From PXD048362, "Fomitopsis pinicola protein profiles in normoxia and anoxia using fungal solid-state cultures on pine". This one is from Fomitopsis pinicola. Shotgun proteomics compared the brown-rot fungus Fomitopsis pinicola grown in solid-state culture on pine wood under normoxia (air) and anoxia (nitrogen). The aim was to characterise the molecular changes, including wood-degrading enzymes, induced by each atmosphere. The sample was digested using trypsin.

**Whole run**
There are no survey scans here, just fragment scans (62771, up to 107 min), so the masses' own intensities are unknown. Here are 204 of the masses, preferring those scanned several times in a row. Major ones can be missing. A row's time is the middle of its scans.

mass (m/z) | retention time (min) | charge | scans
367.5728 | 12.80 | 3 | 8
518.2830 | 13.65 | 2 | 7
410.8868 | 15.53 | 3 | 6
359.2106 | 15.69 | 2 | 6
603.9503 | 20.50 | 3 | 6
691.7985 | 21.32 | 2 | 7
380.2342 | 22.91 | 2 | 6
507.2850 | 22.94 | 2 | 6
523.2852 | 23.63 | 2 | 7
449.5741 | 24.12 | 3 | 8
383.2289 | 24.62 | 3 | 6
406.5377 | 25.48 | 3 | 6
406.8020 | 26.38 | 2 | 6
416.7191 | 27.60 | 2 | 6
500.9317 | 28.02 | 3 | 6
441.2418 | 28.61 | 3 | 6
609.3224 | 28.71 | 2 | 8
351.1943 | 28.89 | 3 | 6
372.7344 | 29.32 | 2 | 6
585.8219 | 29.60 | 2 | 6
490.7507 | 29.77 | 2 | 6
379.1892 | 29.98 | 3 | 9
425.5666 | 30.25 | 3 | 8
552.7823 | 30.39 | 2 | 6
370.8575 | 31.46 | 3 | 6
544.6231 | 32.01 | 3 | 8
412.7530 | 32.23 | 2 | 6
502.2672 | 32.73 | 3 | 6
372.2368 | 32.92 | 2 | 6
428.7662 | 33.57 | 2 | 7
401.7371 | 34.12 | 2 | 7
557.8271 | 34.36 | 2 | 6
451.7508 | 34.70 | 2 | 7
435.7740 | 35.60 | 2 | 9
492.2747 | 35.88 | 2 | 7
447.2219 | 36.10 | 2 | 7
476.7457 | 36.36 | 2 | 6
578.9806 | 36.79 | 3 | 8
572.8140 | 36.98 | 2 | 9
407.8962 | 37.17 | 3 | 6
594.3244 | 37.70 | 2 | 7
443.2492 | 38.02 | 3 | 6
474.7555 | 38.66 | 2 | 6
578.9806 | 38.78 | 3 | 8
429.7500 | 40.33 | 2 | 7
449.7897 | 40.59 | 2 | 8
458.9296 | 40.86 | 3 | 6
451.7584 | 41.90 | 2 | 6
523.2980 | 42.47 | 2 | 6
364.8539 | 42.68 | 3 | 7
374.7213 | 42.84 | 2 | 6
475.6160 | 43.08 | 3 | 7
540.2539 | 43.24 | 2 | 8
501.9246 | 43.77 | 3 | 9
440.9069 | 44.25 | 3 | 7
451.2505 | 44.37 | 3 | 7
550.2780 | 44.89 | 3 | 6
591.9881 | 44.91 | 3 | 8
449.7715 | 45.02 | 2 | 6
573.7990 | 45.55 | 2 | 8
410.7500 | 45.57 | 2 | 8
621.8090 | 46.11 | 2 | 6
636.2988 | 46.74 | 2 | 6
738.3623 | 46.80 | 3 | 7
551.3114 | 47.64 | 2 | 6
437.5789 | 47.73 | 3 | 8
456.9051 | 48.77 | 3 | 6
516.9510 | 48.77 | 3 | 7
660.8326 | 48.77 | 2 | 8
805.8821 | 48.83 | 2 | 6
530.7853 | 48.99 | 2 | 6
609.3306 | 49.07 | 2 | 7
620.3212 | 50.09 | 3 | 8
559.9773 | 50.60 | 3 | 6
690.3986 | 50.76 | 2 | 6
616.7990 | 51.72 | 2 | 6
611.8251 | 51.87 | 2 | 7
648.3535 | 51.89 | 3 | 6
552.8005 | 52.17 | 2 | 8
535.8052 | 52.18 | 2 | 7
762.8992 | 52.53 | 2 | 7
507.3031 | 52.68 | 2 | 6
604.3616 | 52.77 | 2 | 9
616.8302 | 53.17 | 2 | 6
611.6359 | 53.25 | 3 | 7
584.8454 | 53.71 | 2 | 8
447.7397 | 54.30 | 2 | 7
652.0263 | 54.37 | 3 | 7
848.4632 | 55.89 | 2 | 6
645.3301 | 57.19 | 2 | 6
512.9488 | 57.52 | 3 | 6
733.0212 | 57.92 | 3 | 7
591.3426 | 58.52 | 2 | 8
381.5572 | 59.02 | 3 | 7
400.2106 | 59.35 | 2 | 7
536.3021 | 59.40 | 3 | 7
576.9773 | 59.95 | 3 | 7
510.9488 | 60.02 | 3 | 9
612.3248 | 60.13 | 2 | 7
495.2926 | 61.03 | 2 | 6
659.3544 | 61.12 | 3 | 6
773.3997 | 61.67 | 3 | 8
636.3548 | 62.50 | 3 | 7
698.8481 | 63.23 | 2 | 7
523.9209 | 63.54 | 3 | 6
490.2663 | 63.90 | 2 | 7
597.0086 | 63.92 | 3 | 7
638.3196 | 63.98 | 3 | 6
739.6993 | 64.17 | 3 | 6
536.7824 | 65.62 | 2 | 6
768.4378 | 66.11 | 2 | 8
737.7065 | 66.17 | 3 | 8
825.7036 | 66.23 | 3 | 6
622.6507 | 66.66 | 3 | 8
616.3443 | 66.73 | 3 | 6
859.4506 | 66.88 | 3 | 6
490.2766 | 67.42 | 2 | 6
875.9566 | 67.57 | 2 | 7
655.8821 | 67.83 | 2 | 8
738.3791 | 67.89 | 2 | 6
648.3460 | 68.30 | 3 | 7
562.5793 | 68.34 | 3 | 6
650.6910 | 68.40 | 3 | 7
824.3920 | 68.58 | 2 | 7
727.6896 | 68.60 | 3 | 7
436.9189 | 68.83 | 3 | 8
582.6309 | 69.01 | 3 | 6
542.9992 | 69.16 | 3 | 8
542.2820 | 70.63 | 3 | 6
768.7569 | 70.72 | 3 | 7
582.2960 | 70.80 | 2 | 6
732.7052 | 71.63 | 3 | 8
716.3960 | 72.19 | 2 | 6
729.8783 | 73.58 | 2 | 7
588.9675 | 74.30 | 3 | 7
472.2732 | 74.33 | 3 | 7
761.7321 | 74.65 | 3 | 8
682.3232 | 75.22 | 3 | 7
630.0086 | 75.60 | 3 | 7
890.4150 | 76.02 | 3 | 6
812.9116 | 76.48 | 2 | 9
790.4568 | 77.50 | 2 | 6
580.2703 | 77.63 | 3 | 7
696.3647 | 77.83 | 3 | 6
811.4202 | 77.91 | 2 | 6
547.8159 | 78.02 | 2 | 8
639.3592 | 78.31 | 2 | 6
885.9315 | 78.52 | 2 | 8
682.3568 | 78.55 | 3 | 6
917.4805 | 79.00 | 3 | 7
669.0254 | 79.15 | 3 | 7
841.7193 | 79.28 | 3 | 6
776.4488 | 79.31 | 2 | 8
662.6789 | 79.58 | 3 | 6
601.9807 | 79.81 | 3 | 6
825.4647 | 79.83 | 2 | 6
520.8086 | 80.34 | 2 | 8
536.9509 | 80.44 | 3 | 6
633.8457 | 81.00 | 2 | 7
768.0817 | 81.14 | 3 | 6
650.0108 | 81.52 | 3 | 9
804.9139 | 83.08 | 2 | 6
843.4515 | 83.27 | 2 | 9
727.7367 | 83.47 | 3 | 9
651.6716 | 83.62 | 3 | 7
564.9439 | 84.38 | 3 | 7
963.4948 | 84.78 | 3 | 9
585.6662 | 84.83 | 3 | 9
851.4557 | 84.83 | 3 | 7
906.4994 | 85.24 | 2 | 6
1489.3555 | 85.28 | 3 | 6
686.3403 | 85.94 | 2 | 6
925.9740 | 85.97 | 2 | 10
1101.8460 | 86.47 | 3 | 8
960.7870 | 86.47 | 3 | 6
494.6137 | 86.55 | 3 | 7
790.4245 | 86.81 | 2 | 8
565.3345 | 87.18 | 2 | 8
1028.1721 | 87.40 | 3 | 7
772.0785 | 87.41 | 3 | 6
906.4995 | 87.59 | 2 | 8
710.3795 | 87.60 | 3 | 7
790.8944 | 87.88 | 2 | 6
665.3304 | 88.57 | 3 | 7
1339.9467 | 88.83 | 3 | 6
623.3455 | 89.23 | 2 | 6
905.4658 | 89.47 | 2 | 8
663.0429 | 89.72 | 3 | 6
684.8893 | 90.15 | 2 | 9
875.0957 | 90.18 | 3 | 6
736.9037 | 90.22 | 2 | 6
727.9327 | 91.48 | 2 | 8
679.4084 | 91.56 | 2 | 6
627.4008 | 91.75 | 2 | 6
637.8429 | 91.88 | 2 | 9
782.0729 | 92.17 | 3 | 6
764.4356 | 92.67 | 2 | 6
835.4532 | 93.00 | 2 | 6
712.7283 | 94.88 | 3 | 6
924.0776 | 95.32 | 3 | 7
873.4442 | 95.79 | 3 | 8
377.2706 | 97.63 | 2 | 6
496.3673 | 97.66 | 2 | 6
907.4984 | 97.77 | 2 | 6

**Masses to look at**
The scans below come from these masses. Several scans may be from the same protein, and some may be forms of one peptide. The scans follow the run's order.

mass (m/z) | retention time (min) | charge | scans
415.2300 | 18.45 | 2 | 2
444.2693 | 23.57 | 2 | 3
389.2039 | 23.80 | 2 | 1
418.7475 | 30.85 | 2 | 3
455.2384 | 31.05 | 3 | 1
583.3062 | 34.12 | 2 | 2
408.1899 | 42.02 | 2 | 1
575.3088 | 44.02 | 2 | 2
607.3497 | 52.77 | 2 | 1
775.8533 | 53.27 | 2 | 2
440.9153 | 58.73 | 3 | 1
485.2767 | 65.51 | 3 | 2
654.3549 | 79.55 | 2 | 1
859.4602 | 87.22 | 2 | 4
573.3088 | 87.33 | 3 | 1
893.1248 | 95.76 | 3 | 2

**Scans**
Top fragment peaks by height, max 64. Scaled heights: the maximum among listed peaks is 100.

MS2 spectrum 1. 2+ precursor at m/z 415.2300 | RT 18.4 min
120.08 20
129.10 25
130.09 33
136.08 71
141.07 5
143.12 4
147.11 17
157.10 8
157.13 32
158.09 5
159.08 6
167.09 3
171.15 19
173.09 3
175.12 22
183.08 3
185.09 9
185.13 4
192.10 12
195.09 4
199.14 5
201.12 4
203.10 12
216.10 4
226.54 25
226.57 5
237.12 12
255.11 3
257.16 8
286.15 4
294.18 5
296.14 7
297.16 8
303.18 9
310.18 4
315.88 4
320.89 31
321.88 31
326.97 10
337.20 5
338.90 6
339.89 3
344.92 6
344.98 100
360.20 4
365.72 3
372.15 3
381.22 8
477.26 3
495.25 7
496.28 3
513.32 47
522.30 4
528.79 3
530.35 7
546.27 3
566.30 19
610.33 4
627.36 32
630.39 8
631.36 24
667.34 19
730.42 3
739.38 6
Annotated peaks: -
Proposed peptide: not identified

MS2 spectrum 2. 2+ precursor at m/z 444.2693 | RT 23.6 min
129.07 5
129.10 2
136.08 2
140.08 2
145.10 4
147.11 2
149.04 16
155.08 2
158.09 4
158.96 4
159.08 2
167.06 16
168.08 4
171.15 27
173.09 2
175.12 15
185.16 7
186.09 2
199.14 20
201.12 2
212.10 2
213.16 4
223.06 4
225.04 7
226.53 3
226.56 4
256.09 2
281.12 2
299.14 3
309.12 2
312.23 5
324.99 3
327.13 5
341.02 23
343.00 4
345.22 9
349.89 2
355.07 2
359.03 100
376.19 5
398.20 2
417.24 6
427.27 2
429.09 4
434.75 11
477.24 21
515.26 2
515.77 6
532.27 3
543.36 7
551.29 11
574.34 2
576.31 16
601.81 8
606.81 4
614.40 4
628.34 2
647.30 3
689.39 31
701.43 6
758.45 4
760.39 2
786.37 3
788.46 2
Annotated peaks: 175.12 (y(1) +R), 376.19 (y(4) +GGS), 477.24 (y(5) +T), 576.31 (y(6) +V), 689.39 (y(7) +L), 788.46 (y(8) +V), 199.14 (b(2) +VV), 312.23 (b(3) +L), 158.09 (y(1)-NH3), 171.15 (a(2))
Proposed peptide: VVLVTGGSR
Posterior probability: 99%
From: NAD-binding protein (FOMPIDRAFT_162356, S8DWL2, Fomitopsis schrenkii)
Another precursor seems to contribute: QGSAVVGLR, 2+, precursor 443.76. Ions: 186.09 (b(2)), 345.22 (y(3)), 543.36 (y(5)), 614.40 (y(6)), 701.43 (y(7)), 758.45 (y(8))

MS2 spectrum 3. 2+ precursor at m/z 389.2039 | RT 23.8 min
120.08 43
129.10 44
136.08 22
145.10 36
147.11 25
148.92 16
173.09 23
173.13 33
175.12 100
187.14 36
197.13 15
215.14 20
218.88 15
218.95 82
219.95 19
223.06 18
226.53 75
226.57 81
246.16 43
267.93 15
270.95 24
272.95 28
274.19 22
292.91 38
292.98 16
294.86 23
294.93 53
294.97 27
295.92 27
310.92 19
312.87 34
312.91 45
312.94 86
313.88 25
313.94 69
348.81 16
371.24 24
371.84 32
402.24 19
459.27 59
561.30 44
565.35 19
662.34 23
Annotated peaks: -
Proposed peptide: not identified

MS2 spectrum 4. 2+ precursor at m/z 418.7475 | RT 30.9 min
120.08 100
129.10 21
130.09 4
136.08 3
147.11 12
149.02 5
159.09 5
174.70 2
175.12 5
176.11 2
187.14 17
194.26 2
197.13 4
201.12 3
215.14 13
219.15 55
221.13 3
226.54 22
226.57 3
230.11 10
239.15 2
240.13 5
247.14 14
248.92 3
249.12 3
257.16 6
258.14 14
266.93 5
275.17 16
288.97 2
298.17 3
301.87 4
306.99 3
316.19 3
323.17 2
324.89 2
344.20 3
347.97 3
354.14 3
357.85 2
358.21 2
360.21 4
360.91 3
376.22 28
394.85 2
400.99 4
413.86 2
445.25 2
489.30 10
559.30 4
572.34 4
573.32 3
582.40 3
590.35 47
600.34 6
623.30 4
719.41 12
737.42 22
Annotated peaks: 147.11 (y(1) +K), 275.17 (y(2) +Q), 376.22 (y(3) +T), 489.30 (y(4) +L), 590.35 (y(5) +T), 737.42 (y(6) +F), 247.14 (b(2) +VF), 129.10 (y(1)-H2O), 130.09 (y(1)-NH3), 257.16 (y(2)-H2O), 258.14 (y(2)-NH3), 358.21 (y(3)-H2O), 572.34 (y(5)-H2O), 719.41 (y(6)-H2O), 360.21 (y(6)-H2O(2+)), 219.15 (a(2)), 187.14 (internal TL-CO), 197.13 (internal TL-H2O), 215.14 (internal TL), 221.13 (internal FT-CO), 230.11 (internal TQ), 249.12 (internal FT), 120.08 (imm. F)
Proposed peptide: VFTLTQK
Posterior probability: 99%
From: NAD-binding protein (FOMPIDRAFT_162356, S8DWL2, Fomitopsis schrenkii)

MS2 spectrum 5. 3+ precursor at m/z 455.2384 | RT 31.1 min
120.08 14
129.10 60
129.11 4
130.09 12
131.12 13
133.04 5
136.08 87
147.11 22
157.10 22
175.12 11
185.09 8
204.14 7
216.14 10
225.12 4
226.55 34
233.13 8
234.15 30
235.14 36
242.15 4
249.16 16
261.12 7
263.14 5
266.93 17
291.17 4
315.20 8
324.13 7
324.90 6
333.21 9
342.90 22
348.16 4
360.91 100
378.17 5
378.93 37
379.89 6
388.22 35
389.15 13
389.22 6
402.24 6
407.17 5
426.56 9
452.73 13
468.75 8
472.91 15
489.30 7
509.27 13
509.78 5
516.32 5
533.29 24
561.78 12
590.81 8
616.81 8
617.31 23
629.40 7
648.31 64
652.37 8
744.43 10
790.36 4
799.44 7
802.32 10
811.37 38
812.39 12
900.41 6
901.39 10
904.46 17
Annotated peaks: 147.11 (y(1) +K), 234.15 (y(2) +S), 333.21 (y(3) +V), 489.30 (y(5) +GV), 652.37 (y(6) +Y), 799.44 (y(7) +F), 468.75 (y(8)(2+) +H), 561.78 (y(10)(2+) +GE), 242.15 (b(2) +IQ), 129.10 (y(1)-H2O), 130.09 (y(1)-NH3), 216.14 (y(2)-H2O), 315.20 (y(3)-H2O), 616.81 (y(11)-H2O(2+)), 617.31 (y(11)-NH3(2+)), 225.12 (b(2)-NH3), 324.13 (internal GEH), 120.08 (imm. F), 136.08 (imm. Y)
Proposed peptide: IQGEHFYGVVSK
Posterior probability: 99%
From: Flavodoxin-like domain-containing protein (FOMPIDRAFT_100095, S8FHW4, Fomitopsis schrenkii)
Another precursor seems to contribute: SPYLC[Carbamidomethyl]DLKPSGK, 3+, precursor 455.57. Ions: 185.09 (b(2)), 204.14 (y(2)), 291.17 (y(3)), 348.16 (b(3)), 388.22 (y(4)), 516.32 (y(5)), 629.40 (y(6)), 744.43 (y(7)), 904.46 (y(8))

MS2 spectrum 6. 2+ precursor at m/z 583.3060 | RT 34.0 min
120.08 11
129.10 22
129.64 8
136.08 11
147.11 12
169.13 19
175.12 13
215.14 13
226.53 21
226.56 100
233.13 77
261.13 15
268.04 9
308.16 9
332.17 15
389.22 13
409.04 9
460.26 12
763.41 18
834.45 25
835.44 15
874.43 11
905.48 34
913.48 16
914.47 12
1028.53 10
Annotated peaks: 147.11 (y(1) +K), 389.22 (y(4) +NGA), 460.26 (y(5) +A), 763.41 (y(8) +GFV), 834.45 (y(9) +A), 905.48 (y(10) +A), 261.13 (b(2) +M[Oxidation]I), 332.17 (b(3) +A), 129.10 (y(1)-H2O), 874.43 (b(9)-NH3), 233.13 (a(2)), 120.08 (imm. F)
Proposed peptide: M[Oxidation]IAAGFVANGAK
Posterior probability: 99%
From: NAD-binding protein (FOMPIDRAFT_162356, S8DWL2, Fomitopsis schrenkii)

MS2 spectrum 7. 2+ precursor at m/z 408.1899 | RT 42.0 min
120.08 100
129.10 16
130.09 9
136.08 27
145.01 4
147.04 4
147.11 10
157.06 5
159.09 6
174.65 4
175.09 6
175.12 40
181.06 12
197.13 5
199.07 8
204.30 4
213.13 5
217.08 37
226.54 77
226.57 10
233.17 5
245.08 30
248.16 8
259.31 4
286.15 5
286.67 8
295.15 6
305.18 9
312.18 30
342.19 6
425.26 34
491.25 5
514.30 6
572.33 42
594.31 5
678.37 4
Annotated peaks: -
Proposed peptide: unidentified

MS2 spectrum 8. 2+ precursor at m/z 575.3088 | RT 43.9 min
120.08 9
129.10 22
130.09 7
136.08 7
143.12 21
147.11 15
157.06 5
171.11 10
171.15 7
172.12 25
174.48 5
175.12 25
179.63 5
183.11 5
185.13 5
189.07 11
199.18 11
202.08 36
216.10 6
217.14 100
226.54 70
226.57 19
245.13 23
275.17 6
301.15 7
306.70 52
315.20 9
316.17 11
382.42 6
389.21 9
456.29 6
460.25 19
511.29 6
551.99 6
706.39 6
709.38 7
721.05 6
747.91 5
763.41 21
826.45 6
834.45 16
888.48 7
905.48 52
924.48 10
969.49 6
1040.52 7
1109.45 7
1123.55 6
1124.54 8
Compared with scan 6, the neutral mass is about 15.99 Da lighter. Shared peaks include scan 6's y(1), y(4), y(5), y(8), y(9) and y(10). Shifted by that mass: scan 6's b(2) to 245.13, b(3) to 316.17.
Annotated peaks: 147.11 (y(1) +K), 275.17 (y(3) +GA), 389.21 (y(4) +N), 460.25 (y(5) +A), 706.39 (y(7) +FV), 763.41 (y(8) +G), 834.45 (y(9) +A), 905.48 (y(10) +A), 245.13 (b(2) +MI), 316.17 (b(3) +A), 129.10 (y(1)-H2O), 130.09 (y(1)-NH3), 217.14 (a(2)), 120.08 (imm. F)
Proposed peptide: MIAAGFVANGAK
Posterior probability: 99%
From: NAD-binding protein (FOMPIDRAFT_162356, S8DWL2, Fomitopsis schrenkii)

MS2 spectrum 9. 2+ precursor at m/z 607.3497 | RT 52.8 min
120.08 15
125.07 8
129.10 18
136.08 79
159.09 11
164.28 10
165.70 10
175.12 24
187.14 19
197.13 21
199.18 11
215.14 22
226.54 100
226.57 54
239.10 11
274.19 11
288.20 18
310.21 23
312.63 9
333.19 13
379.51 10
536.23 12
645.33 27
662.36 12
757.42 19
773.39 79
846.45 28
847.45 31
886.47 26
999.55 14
Annotated peaks: 175.12 (y(1) +R), 645.33 (y(6)), 773.39 (y(8) +GA), 886.47 (y(9) +L), 999.55 (y(10) +L), 215.14 (b(2) +IT), 197.13 (b(2)-H2O), 310.21 (b(3)-H2O), 187.14 (a(2))
Proposed peptide: ITLLGAGQEVGR
Posterior probability: 90%
From: Endoribonuclease YSH1 (DAEQUDRAFT_723368, A0A165SLP7, Daedalea quercina)

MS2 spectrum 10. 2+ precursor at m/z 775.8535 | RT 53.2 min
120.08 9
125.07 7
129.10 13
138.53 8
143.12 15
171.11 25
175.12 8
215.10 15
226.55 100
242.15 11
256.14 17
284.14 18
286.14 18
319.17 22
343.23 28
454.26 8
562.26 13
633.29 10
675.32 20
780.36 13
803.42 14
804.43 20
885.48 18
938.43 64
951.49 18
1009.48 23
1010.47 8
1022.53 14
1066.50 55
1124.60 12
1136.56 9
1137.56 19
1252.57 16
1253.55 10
Annotated peaks: 175.12 (y(1) +R), 319.17 (y(3) +GS), 562.26 (y(6) +GAD), 633.29 (y(7) +A), 780.36 (y(8) +F), 938.43 (y(10) +GT), 1009.48 (y(11) +A), 1066.50 (y(12) +G), 1252.57 (y(13) +W), 675.32 (y(14)(2+) +P), 120.08 (imm. F)
Proposed peptide: GGSPWGAGTFAGADGSR
Posterior probability: 99%
From: Flavodoxin-like domain-containing protein (FOMPIDRAFT_100095, S8FHW4, Fomitopsis schrenkii)
Another precursor seems to contribute: VAAGLDAFSSSAQPVK, 2+, precursor 774.41. Ions: 171.11 (b(2)), 242.15 (b(3)), 343.23 (y(3)), 803.42 (y(8)), 1136.56 (y(11))

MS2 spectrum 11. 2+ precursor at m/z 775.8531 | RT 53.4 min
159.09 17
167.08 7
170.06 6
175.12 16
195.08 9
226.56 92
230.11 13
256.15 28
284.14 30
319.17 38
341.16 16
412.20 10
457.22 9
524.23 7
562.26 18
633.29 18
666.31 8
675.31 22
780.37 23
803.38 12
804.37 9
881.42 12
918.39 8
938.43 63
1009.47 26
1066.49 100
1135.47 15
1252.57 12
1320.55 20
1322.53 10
The same precursor as scan 10 and at about the same time. Recurring here: scan 10's y(3), y(7), y(8), y(10), y(11), y(12), y(13) and y(14)(2+).
Annotated peaks: 175.12 (y(1) +R), 319.17 (y(3) +GS), 633.29 (y(7)), 780.37 (y(8) +F), 938.43 (y(10) +GT), 1009.47 (y(11) +A), 1066.49 (y(12) +G), 1252.57 (y(13) +W), 675.31 (y(14)(2+) +P), 666.31 (y(14)-H2O(2+)), 230.11 (internal AGT), 256.15 (internal PW-CO), 284.14 (internal PW), 341.16 (internal PWG), 412.20 (internal PWGA), 159.09 (imm. W)
Proposed peptide: GGSPWGAGTFAGADGSR
Posterior probability: 99%
From: Flavodoxin-like domain-containing protein (FOMPIDRAFT_100095, S8FHW4, Fomitopsis schrenkii)

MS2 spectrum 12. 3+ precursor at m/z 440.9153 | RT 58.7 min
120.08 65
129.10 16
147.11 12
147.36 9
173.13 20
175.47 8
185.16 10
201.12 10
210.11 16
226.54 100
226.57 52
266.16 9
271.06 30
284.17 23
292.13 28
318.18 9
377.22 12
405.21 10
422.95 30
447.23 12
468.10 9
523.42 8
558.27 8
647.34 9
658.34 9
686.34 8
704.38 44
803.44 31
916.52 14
Annotated peaks: 147.11 (y(1) +K), 284.17 (y(2) +H), 447.23 (y(3) +Y), 704.38 (y(6) +GSL), 803.44 (y(7) +V), 916.52 (y(8) +I), 201.12 (b(2) +LS), 405.21 (b(4) +GF), 129.10 (y(1)-H2O), 266.16 (y(2)-H2O), 173.13 (a(2)), 377.22 (a(4)), 292.13 (internal SGF), 318.18 (internal GFI), 120.08 (imm. F)
Proposed peptide: LSGFIVGSLYHK
Posterior probability: 99%
From: Enoyl reductase (ER) domain-containing protein (FOMPIDRAFT_1147349, S8FD22, Fomitopsis schrenkii)

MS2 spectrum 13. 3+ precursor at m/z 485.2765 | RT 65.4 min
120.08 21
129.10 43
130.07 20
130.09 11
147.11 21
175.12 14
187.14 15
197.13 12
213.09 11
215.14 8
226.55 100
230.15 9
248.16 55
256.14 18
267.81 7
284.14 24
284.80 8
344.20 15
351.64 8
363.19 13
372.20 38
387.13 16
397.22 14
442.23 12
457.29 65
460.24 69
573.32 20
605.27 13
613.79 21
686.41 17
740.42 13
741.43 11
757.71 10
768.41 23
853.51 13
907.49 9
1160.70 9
Annotated peaks: -
Proposed peptide: none found

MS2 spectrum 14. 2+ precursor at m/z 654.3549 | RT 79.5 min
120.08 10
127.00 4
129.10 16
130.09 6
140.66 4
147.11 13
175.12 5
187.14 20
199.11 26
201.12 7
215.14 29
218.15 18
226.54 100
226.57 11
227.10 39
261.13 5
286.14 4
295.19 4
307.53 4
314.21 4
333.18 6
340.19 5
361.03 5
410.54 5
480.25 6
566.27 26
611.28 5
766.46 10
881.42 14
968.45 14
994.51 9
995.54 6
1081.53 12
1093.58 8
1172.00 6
Annotated peaks: 175.12 (y(1) +R), 566.27 (y(4) +PYM), 881.42 (y(7) +SID), 994.51 (y(8) +L), 1093.58 (y(9) +V), 215.14 (b(2) +TL), 314.21 (b(3) +V), 187.14 (a(2))
Proposed peptide: TLVLSIDPYMR
Posterior probability: 99%
From: Enoyl reductase (ER) domain-containing protein (FOMPIDRAFT_1147349, S8FD22, Fomitopsis schrenkii)

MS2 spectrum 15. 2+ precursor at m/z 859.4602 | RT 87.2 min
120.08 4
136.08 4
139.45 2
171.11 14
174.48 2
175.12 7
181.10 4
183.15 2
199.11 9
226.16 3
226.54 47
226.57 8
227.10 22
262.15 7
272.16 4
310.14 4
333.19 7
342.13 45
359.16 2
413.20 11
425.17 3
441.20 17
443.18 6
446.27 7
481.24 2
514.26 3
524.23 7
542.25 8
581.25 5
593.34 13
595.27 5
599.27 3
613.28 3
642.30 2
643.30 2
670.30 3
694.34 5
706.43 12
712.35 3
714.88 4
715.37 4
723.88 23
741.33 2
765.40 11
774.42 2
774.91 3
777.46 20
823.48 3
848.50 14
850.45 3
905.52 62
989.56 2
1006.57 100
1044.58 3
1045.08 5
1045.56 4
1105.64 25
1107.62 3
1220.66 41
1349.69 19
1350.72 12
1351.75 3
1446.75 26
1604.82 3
Annotated peaks: 175.12 (y(1) +R), 262.15 (y(2) +S), 333.19 (y(3) +A), 446.27 (y(4) +L), 593.34 (y(5) +F), 706.43 (y(6) +I), 777.46 (y(7) +A), 848.50 (y(8) +A), 905.52 (y(9) +G), 1006.57 (y(10) +T), 1105.64 (y(11) +V), 1220.66 (y(12) +D), 1349.69 (y(13) +E), 1446.75 (y(14) +P), 723.88 (y(14)(2+)), 1604.82 (y(16) +GT), 171.11 (b(2) +IG), 272.16 (b(3) +T), 613.28 (b(6) +PED), 712.35 (b(7) +V), 714.88 (y(14)-H2O(2+)), 715.37 (y(14)-NH3(2+)), 765.40 (y(15)-H2O(2+)), 595.27 (b(6)-H2O), 694.34 (b(7)-H2O), 850.45 (precursor-H2O(2+)), 181.10 (internal TP-H2O), 199.11 (internal TP), 227.10 (internal PE), 342.13 (internal PED), 441.20 (internal PEDV), 443.18 (internal TPED), 542.25 (internal PEDVT), 599.27 (internal PEDVTG), 120.08 (imm. F)
Proposed peptide: IGTPEDVTGAAIFLASR
Posterior probability: 99%
From: NAD-binding protein (FOMPIDRAFT_162356, S8DWL2, Fomitopsis schrenkii)

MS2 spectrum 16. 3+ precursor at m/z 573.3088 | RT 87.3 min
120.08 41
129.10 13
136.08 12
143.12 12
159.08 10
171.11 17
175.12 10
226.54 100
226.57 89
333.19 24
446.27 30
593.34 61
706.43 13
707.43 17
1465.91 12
Same neutral mass as scan 15, in a different charge state and at about the same time. Shared peaks include that scan's b(2), y(1), y(3), y(4), y(5) and y(6).
Annotated peaks: 175.12 (y(1) +R), 333.19 (y(3) +AS), 446.27 (y(4) +L), 593.34 (y(5) +F), 706.43 (y(6) +I), 171.11 (b(2) +IG), 143.12 (a(2)), 159.08 (internal GT), 120.08 (imm. F)
Proposed peptide: IGTPEDVTGAAIFLASR
Posterior probability: 90%
From: NAD-binding protein (FOMPIDRAFT_162356, S8DWL2, Fomitopsis schrenkii)

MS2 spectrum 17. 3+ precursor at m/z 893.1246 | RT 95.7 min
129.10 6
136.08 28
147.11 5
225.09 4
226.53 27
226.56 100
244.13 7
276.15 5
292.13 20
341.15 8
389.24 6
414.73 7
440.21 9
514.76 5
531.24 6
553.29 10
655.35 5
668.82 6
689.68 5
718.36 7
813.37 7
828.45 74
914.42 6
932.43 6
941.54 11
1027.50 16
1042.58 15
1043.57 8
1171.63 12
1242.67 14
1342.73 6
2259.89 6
Annotated peaks: 147.11 (y(1) +K), 276.15 (y(2) +E), 389.24 (y(3) +L), 828.45 (y(7)), 414.73 (y(7)(2+)), 941.54 (y(8) +L), 1042.58 (y(9) +T), 1171.63 (y(10) +E), 1242.67 (y(11) +A), 244.13 (b(3) +SGV), 531.24 (b(6) +ESA), 932.43 (b(11)), 129.10 (y(1)-H2O), 813.37 (b(10)-H2O), 914.42 (b(11)-H2O), 1027.50 (b(12)-H2O), 292.13 (internal YQ), 341.15 (internal PQD), 440.21 (internal PQDV), 136.08 (imm. Y)
Proposed peptide: SGVESAGGSVTIYQVAETLPQDVLEK
Posterior probability: 90%
From: Flavodoxin-like domain-containing protein (FOMPIDRAFT_100095, S8FHW4, Fomitopsis schrenkii)

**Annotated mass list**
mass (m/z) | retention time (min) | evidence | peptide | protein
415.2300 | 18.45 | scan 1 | no label | -
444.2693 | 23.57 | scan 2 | VVLVTGGSR | NAD-binding protein (S8DWL2)
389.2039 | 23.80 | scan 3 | no label | -
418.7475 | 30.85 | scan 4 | VFTLTQK | NAD-binding protein (S8DWL2)
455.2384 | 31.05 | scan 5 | IQGEHFYGVVSK | Flavodoxin-like domain-containing protein (S8FHW4)
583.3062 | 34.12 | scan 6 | M[Oxidation]IAAGFVANGAK | NAD-binding protein (S8DWL2)
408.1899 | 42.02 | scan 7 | no label | -
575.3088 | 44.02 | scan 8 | MIAAGFVANGAK | NAD-binding protein (S8DWL2)
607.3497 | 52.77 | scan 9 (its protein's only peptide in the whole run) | ITLLGAGQEVGR | Endoribonuclease YSH1 (A0A165SLP7) (rests on one peptide)
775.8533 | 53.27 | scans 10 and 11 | GGSPWGAGTFAGADGSR | Flavodoxin-like domain-containing protein (S8FHW4)
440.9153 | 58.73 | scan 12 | LSGFIVGSLYHK | Enoyl reductase (ER) domain-containing protein (S8FD22)
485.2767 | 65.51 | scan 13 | no label | -
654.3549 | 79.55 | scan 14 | TLVLSIDPYMR | Enoyl reductase (ER) domain-containing protein (S8FD22)
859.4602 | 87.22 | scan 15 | IGTPEDVTGAAIFLASR | NAD-binding protein (S8DWL2)
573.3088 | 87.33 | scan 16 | IGTPEDVTGAAIFLASR | NAD-binding protein (S8DWL2)
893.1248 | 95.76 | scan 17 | SGVESAGGSVTIYQVAETLPQDVLEK | Flavodoxin-like domain-containing protein (S8FHW4)

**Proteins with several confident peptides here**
- Scans 2, 4, 6, 8, 15 and 16: 4 peptides of NAD-binding protein (FOMPIDRAFT_162356, S8DWL2, Fomitopsis schrenkii). These scans cover residues 16-24, 29-40, 127-133 and 235-251 of its 280 residues.
- Scans 5, 10, 11 and 17: 3 peptides of Flavodoxin-like domain-containing protein (FOMPIDRAFT_100095, S8FHW4, Fomitopsis schrenkii). These scans cover residues 67-92, 202-218 and 230-241 of its 244 residues.
- Scans 12 and 14: 2 peptides of Enoyl reductase (ER) domain-containing protein (FOMPIDRAFT_1147349, S8FD22, Fomitopsis schrenkii). These scans cover residues 50-60 and 284-295 of its 349 residues.